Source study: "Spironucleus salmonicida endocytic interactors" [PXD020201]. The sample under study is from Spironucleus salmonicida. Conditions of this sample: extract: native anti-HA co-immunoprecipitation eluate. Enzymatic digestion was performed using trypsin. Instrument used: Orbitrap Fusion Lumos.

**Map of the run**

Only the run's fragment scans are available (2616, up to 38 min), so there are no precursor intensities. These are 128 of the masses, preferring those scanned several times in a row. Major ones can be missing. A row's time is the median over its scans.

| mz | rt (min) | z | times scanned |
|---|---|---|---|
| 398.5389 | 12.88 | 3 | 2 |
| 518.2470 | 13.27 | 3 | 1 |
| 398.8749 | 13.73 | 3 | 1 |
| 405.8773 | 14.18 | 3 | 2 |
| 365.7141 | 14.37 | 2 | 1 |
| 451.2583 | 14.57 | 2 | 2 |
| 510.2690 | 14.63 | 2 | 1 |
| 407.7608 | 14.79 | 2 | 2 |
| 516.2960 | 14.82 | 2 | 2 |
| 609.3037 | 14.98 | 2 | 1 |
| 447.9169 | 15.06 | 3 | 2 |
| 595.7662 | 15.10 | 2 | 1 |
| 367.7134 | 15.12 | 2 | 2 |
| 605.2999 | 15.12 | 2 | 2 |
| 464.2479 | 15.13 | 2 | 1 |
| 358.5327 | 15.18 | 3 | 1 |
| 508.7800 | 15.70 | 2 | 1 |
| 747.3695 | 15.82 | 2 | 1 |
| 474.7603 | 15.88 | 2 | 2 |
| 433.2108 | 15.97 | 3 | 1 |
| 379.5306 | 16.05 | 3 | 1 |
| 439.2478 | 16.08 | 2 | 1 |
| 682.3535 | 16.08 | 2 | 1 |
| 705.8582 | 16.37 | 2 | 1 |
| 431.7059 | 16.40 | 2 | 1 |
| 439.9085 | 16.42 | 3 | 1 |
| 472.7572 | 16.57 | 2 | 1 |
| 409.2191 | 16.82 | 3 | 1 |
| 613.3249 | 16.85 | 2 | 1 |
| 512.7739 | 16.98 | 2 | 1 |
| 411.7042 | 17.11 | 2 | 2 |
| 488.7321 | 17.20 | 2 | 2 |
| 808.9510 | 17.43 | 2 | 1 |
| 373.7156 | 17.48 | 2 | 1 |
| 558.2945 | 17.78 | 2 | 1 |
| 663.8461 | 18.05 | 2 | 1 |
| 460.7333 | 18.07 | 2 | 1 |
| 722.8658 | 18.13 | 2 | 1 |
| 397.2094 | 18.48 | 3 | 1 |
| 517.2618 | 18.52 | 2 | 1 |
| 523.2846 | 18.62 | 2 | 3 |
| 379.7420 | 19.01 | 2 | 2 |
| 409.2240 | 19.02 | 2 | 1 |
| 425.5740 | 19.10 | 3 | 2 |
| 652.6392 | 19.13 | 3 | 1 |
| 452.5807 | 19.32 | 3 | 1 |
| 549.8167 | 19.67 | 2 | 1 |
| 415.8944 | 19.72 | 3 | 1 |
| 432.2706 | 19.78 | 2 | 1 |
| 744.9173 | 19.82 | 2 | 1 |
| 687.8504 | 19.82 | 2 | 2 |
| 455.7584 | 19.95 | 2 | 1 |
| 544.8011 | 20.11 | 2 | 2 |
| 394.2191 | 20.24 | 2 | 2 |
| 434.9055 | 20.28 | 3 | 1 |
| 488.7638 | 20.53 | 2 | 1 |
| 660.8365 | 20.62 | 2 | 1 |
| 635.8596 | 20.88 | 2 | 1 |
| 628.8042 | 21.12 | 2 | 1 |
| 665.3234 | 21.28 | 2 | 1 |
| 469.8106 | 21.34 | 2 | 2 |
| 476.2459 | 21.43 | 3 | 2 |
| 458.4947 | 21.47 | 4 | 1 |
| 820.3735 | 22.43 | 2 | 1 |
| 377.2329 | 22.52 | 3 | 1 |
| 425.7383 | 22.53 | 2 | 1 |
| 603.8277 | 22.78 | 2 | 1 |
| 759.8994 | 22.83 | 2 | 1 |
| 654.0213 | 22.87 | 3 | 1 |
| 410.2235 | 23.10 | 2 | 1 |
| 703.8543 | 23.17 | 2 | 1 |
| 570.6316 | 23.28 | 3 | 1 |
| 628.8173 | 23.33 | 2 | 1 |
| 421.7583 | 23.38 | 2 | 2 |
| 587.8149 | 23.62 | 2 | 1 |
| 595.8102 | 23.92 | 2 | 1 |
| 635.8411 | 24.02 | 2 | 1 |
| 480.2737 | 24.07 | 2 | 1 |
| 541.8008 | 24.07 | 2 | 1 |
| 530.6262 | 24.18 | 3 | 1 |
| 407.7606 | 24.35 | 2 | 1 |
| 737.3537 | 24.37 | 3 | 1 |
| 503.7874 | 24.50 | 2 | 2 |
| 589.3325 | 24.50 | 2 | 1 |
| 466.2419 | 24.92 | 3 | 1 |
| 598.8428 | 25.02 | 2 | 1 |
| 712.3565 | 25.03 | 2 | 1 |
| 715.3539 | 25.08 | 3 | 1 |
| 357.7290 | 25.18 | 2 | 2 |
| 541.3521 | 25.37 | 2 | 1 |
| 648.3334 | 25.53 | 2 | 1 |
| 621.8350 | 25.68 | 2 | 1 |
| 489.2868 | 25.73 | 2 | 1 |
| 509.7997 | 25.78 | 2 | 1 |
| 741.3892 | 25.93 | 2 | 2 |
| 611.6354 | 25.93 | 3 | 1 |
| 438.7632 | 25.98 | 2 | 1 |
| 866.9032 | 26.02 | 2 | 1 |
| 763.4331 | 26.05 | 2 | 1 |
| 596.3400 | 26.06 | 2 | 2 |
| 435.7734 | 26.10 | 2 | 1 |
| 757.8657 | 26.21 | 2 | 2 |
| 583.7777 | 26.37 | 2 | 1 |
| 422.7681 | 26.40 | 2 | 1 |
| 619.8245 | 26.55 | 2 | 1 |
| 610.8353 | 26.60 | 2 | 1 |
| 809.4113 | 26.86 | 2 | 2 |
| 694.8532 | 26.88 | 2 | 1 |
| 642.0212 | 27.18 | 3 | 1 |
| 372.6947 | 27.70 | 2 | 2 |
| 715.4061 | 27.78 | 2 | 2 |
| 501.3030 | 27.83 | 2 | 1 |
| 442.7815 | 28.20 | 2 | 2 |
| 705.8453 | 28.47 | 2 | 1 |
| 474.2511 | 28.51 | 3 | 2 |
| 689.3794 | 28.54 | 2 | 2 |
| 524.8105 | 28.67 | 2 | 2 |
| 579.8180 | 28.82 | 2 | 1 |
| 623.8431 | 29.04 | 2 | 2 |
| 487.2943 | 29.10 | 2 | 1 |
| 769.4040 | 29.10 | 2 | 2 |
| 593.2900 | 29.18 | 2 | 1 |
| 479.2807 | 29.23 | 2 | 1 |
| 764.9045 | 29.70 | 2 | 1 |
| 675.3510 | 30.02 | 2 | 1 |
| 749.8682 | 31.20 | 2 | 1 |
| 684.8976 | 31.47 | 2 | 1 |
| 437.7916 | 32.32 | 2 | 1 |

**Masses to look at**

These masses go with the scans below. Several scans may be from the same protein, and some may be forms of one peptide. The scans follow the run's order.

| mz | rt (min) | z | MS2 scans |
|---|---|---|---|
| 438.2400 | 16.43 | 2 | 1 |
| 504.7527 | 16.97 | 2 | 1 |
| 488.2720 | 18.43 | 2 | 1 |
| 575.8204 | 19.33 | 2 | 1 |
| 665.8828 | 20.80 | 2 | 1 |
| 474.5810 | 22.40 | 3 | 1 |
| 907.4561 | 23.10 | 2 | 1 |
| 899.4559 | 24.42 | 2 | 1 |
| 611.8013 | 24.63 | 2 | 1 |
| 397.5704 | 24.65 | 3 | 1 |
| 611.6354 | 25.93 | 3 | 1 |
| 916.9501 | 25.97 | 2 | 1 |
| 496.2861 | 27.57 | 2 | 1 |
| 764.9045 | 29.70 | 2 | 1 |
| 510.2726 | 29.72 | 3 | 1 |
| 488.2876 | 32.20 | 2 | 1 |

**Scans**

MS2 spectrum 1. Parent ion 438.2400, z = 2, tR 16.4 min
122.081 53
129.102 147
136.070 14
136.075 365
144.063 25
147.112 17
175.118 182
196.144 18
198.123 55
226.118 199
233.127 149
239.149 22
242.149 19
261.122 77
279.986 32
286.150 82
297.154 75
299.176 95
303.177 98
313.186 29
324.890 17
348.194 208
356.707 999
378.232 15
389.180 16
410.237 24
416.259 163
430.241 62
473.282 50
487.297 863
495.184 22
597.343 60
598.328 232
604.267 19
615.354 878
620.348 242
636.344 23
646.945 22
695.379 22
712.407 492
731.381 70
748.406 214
Peak labels:
136.075	imm. Y
175.118	y1
198.123	internal PQ-CO
226.118	internal PQ
233.127	a2
242.149	internal IQ
261.122	b2
286.150	y2-NH3
297.154	internal PQA
303.177	y2
313.186	internal QAI
348.194	y6-NH3²⁺
356.707	y6²⁺
389.180	b3
410.237	internal PQAI
416.259	y3
487.297	y4
598.328	y5-NH3
615.354	y5
695.379	y6-NH3
712.407	y6
Suggested sequence: YPQAIQR
Reliability: secure, 99%
Alternatives: none in contention

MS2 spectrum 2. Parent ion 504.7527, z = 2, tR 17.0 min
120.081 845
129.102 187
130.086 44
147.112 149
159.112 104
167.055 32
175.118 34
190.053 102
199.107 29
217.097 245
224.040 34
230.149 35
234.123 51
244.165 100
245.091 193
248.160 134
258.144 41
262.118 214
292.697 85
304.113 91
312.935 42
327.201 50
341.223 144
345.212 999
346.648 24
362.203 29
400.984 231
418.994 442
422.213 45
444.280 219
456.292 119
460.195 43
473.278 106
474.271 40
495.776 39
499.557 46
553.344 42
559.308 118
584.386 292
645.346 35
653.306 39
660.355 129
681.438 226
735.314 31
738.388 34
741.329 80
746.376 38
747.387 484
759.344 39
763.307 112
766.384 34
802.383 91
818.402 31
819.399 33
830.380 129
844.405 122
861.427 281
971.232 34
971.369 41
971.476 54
Peak labels:
120.081	imm. F
129.102	y1-H2O
130.086	y1-NH3
147.112	y1
199.107	internal PT
230.149	y2-H2O
234.123	a2
245.091	b2-NH3
248.160	y2
262.118	b2
304.113	internal STD
327.201	y3-H2O
345.212	y3
422.213	y8-H2O²⁺
444.280	y4
559.308	y5
660.355	y6
747.387	y7
844.405	y8-NH3
861.427	y8
Suggested sequence: FNSTDVPTK
Reliability: secure, 99%
Alternatives: none in contention

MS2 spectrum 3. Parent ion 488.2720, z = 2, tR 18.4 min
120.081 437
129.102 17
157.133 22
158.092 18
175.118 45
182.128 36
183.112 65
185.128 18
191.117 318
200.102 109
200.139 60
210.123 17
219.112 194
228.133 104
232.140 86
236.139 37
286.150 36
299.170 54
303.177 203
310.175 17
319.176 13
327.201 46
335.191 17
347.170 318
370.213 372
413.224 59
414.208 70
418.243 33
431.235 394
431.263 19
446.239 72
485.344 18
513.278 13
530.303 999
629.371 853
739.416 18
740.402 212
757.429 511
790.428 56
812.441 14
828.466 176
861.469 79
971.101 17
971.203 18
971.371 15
Peak labels:
120.081	imm. F
158.092	y1-NH3
175.118	y1
191.117	a2
200.102	internal AQ
200.139	internal QV-CO
219.112	b2
228.133	internal QV
232.140	y2
286.150	y3-NH3
299.170	internal AQV
303.177	y3
319.176	a3
327.201	internal QVV
347.170	b3
413.224	y4-H2O
414.208	y4-NH3
418.243	a4
431.235	y4
446.239	b4
513.278	y5-NH3
530.303	y5
629.371	y6
740.402	y7-NH3
757.429	y7
828.466	y8
Suggested sequence: FAQVVQAGR
Reliability: secure, 99%
Alternatives: none in contention

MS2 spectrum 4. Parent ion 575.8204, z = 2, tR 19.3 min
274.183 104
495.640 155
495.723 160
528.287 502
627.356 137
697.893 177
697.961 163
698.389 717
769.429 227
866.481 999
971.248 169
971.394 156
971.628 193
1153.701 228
Peak labels:
528.287	y5
627.356	y6
698.389	y7
769.429	y8
866.481	y9
Suggested sequence: GLNPAAVGQPAR
Reliability: probable, 90%
Alternatives: none in contention

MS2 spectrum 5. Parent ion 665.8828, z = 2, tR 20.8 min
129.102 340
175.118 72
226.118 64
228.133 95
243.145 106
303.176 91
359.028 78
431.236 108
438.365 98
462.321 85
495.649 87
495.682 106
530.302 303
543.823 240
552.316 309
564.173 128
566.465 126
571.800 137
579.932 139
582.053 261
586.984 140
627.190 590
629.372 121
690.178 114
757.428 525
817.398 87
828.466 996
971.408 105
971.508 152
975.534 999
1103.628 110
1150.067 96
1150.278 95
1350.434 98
Compared with scan 3, the neutral mass is about 355.22 Da heavier. The peaks in common include that scan's y1, y3, y4, y5, y6, y7 and y8.
Peak labels:
175.118	y1
228.133	b2
243.145	internal NK
303.176	y3
431.236	y4
530.302	y5
552.316	y10²⁺
629.372	y6
757.428	y7
828.466	y8
975.534	y9
1103.628	y10
Suggested sequence: INKFAQVVQAGR
Reliability: secure, 99%
Alternatives: none in contention

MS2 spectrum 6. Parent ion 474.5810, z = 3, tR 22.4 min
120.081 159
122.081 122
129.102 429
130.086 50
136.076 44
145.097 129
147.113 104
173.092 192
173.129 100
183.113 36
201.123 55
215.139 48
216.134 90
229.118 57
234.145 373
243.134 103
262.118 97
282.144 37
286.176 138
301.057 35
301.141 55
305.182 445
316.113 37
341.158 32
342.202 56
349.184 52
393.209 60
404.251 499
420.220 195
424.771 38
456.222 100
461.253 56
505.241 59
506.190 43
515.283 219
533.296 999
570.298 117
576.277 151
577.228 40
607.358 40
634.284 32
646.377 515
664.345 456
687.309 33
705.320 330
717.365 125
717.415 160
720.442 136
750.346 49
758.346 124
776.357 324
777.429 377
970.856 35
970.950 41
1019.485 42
Peak labels:
120.081	imm. F
129.102	y1-H2O
130.086	y1-NH3
147.113	y1
183.113	b2-NH3
201.123	internal EV-CO
215.139	internal LE-CO
216.134	y2-H2O
229.118	internal EV
234.145	y2
243.134	internal LE
262.118	internal NF
305.182	y3
316.113	internal DEA
342.202	internal LEV
404.251	y4
461.253	b4
505.241	internal KNFD
506.190	internal NFDE
515.283	y5-H2O
533.296	y5
576.277	b5
646.377	y6
687.309	b6-H2O
705.320	b6
717.415	y7
758.346	b7-H2O
776.357	b7
Suggested sequence: AKNFDEALEVASK
Reliability: secure, 99%
Alternatives: none in contention

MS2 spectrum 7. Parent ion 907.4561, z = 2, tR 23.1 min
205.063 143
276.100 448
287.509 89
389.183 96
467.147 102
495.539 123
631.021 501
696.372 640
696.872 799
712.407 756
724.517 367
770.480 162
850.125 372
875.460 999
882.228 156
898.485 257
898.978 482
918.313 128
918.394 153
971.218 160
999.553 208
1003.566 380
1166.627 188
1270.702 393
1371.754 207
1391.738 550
Peak labels:
205.063	b2
276.100	b3
389.183	internal PQY
696.372	y11²⁺
696.872	y11²⁺ M+1
712.407	y6
1003.566	y8
1166.627	y9
1391.738	y11
Suggested sequence: M(+15.99)GAFPQYKYPQAIQR
Reliability: secure, 99%
Alternatives: none in contention

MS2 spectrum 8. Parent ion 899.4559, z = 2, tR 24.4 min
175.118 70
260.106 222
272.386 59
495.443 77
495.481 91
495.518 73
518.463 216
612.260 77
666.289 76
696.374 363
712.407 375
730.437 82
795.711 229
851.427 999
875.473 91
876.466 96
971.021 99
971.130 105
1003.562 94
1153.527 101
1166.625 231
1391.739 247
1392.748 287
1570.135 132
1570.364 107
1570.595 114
Against scan 7, this peptide measures about 16.00 Da lighter. Shared peaks include scan 7's y6, y8, y9, y11 and y11²⁺. Moved by the same mass: that scan's b3 to 260.106.
Peak labels:
175.118	y1
260.106	b3
696.374	y11²⁺
712.407	y6
875.473	y7
1003.562	y8
1166.625	y9
1391.739	y11
1392.748	y11 M+1
Suggested sequence: MGAFPQYKYPQAIQR
Reliability: secure, 99%
Alternatives: none in contention

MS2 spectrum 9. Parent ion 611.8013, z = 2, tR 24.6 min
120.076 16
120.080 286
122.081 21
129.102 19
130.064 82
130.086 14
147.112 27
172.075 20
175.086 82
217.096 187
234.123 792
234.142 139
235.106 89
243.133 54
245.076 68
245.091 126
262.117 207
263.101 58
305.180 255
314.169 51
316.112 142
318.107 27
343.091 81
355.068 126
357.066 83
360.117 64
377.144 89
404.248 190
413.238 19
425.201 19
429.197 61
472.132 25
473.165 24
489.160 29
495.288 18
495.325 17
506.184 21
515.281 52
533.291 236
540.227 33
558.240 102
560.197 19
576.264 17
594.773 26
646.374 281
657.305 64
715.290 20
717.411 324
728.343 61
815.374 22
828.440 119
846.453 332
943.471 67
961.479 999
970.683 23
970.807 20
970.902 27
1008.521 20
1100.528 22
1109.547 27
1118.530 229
Relative to scan 6, the neutral mass is about 199.13 Da lighter. Shared peaks include scan 6's y1, y2, y3, y4, y5, y6 and y7. Moved by the same mass: scan 6's b4 to 262.117 (b2 here), b5 to 377.144 (b3 here), b6 to 506.184 (b4 here).
Peak labels:
120.080	imm. F
129.102	y1-H2O
130.086	y1-NH3
147.112	y1
234.123	a2
234.142	y2
235.106	internal FD-CO
243.133	internal LE
245.076	internal DE
245.091	b2-NH3
262.117	b2
263.101	internal FD
305.180	y3
314.169	internal EAL
316.112	internal DEA
360.117	b3-NH3
377.144	b3
404.248	y4
413.238	internal ALEV
429.197	internal DEAL
489.160	b4-NH3
506.184	b4
515.281	y5-H2O
533.291	y5
560.197	b5-NH3
646.374	y6
717.411	y7
828.440	y8-H2O
846.453	y8
943.471	y9-H2O
961.479	y9
Suggested sequence: NFDEALEVASK
Reliability: secure, 99%
Alternatives: none in contention

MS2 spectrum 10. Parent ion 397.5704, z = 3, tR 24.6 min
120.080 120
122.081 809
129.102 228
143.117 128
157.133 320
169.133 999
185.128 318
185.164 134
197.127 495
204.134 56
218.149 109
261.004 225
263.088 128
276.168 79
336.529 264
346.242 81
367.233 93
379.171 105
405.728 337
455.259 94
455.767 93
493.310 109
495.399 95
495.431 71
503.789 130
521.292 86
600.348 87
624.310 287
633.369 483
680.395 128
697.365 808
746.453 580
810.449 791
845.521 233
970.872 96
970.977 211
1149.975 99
Peak labels:
120.080	imm. F
129.102	y1-H2O
157.133	a2
185.128	b2
218.149	y2
346.242	y3
367.233	internal PVLG
405.728	y7²⁺
455.259	y8²⁺
493.310	y4
503.789	y9²⁺
633.369	y6-CH4SO
697.365	y6
746.453	y7-CH4SO
810.449	y7
845.521	y8-CH4SO
Suggested sequence: LAPVLGM(+15.99)FKAK
Reliability: secure, 99%
Alternatives: none in contention

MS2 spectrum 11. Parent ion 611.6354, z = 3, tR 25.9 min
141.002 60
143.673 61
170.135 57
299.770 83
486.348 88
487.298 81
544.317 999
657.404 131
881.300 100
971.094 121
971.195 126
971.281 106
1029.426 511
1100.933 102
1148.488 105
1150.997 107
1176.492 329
Peak labels:
487.298	y4
544.317	y5
657.404	y6
1029.426	b9
1176.492	b10
Suggested sequence: LQYEHGDADFIGLAQR
Reliability: probable, 90%
Alternatives: none in contention

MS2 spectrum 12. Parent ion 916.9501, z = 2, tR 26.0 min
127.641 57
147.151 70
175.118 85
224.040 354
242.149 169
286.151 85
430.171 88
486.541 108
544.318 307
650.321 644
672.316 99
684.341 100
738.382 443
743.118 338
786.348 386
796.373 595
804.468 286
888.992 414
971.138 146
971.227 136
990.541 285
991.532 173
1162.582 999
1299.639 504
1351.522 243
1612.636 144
Peak labels:
175.118	y1
242.149	b2
286.151	y2-NH3
430.171	internal YEH
544.318	y5
650.321	y12²⁺
796.373	y14²⁺
804.468	y7
990.541	y9
1162.582	y11
1299.639	y12
Suggested sequence: LQYEHGDADFIGLAQR
Reliability: probable, 90%
Alternatives: none in contention

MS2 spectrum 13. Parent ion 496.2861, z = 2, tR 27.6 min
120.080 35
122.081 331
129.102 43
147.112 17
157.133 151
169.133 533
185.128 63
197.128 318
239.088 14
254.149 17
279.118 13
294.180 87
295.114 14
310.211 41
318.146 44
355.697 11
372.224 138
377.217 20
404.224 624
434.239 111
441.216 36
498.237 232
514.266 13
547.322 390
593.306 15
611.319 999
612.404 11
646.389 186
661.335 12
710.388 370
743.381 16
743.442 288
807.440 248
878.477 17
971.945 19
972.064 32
Against scan 10, the neutral mass is about 199.13 Da lighter. Recurring here: that scan's b2. Shifted by that mass, divided by the ion's charge: that scan's y3 to 147.112 (y1 here), y4 to 294.180 (y2 here), y6 to 498.237 (y4 here), y7 to 611.319 (y5 here), y8²⁺ to 355.697 (y6²⁺ here).
Peak labels:
120.080	imm. F
129.102	y1-H2O
147.112	y1
157.133	a2
169.133	internal PV-CO
185.128	b2
197.128	internal PV
294.180	y2
310.211	internal PVL
318.146	internal LGM(+15.99)
355.697	y6²⁺
372.224	y7-CH4SO²⁺
377.217	y3-CH4SO
404.224	y7²⁺
434.239	y4-CH4SO
441.216	y3
498.237	y4
514.266	internal PVLGM(+15.99)
547.322	y5-CH4SO
611.319	y5
646.389	y6-CH4SO
661.335	internal PVLGM(+15.99)F
710.388	y6
743.442	y7-CH4SO
807.440	y7
878.477	y8
Suggested sequence: LAPVLGM(+15.99)FK
Reliability: secure, 99%
Alternatives: none in contention

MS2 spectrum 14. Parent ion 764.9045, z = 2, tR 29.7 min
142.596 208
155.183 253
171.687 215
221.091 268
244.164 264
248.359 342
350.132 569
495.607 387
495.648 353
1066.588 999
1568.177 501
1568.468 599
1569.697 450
Peak labels:
221.091	b2
244.164	y2
350.132	b3
1066.588	y9
Suggested sequence: YGEIVDYLGFKPK
Reliability: probable, 90%
Alternatives: none in contention

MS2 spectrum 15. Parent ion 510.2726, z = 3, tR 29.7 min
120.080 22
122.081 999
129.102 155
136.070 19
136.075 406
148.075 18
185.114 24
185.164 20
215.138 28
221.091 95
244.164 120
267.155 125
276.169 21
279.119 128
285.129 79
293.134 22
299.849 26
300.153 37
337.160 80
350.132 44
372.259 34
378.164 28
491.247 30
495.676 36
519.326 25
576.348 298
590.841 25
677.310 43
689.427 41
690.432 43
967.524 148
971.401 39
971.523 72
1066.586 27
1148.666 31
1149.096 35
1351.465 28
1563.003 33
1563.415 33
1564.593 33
Same neutral mass as scan 14, in a different charge state and at about the same time. Shared peaks include scan 14's b2, b3, y2 and y9.
Peak labels:
120.080	imm. F
129.102	y1-H2O
136.075	imm. Y
221.091	b2
244.164	y2
300.153	internal GEI
350.132	b3
372.259	y3
378.164	internal VDY
491.247	internal IVDY
519.326	y4
576.348	y5
677.310	b6
689.427	y6
967.524	y8
1066.586	y9
Suggested sequence: YGEIVDYLGFKPK
Reliability: secure, 99%
Alternatives: none in contention

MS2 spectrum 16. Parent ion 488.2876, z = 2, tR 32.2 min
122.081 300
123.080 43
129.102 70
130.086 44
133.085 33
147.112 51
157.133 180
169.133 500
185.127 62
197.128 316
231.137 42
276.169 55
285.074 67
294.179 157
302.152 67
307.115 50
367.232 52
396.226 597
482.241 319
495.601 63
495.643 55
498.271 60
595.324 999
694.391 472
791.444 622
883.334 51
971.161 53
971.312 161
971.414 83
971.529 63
Relative to scan 13, the neutral mass is about 16.00 Da lighter. Shared peaks include scan 13's b2, y1 and y2. Moved by the same mass, divided by the ion's charge: scan 13's y4 to 482.241, y5 to 595.324, y6 to 694.391, y7 to 791.444, y7²⁺ to 396.226.
Peak labels:
129.102	y1-H2O
130.086	y1-NH3
147.112	y1
157.133	a2
169.133	internal PV-CO
185.127	b2
197.128	internal PV
276.169	y2-H2O
294.179	y2
302.152	internal LGM
367.232	internal PVLG
396.226	y7²⁺
482.241	y4
498.271	internal PVLGM
595.324	y5
694.391	y6
791.444	y7
Suggested sequence: LAPVLGMFK
Reliability: secure, 99%
Alternatives: none in contention

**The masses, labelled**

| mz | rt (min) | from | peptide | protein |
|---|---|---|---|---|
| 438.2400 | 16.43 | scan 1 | YPQAIQR | Aldehyde-alcohol dehydrogenase (K7R8N2) |
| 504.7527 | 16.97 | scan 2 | FNSTDVPTK | Aldehyde-alcohol dehydrogenase (K7R8N2) |
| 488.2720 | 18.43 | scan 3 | FAQVVQAGR | Aldehyde-alcohol dehydrogenase (K7R8N2) |
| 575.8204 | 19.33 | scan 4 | GLNPAAVGQPAR | Aldehyde-alcohol dehydrogenase (K7R8N2) |
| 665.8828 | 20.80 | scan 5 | INKFAQVVQAGR | Aldehyde-alcohol dehydrogenase (K7R8N2) |
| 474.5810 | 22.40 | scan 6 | AKNFDEALEVASK | Aldehyde-alcohol dehydrogenase (K7R8N2) |
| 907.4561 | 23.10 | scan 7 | M(+15.99)GAFPQYKYPQAIQR | Aldehyde-alcohol dehydrogenase (K7R8N2) |
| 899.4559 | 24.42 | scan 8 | MGAFPQYKYPQAIQR | Aldehyde-alcohol dehydrogenase (K7R8N2) |
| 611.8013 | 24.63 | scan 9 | NFDEALEVASK | Aldehyde-alcohol dehydrogenase (K7R8N2) |
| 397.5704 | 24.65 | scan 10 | LAPVLGM(+15.99)FKAK | Aldehyde-alcohol dehydrogenase (K7R8N2) |
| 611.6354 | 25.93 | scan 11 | LQYEHGDADFIGLAQR | Aldehyde-alcohol dehydrogenase (K7R8N2) |
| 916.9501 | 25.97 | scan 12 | LQYEHGDADFIGLAQR | Aldehyde-alcohol dehydrogenase (K7R8N2) |
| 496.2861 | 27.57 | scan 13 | LAPVLGM(+15.99)FK | Aldehyde-alcohol dehydrogenase (K7R8N2) |
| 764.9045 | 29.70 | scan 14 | YGEIVDYLGFKPK | Aldehyde-alcohol dehydrogenase (K7R8N2) |
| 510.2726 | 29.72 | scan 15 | YGEIVDYLGFKPK | Aldehyde-alcohol dehydrogenase (K7R8N2) |
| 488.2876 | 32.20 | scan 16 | LAPVLGMFK | Aldehyde-alcohol dehydrogenase (K7R8N2) |

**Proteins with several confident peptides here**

- Scans 1, 2, 3, 4, 5, 6, 7, 8, 9, 10, 11, 12, 13, 14, 15 and 16: 12 peptides of Aldehyde-alcohol dehydrogenase (SS50377_16326, K7R8N2). These scans cover residues 302-313, 352-373, 396-407, 569-584 and 765-801 of its 882 residues.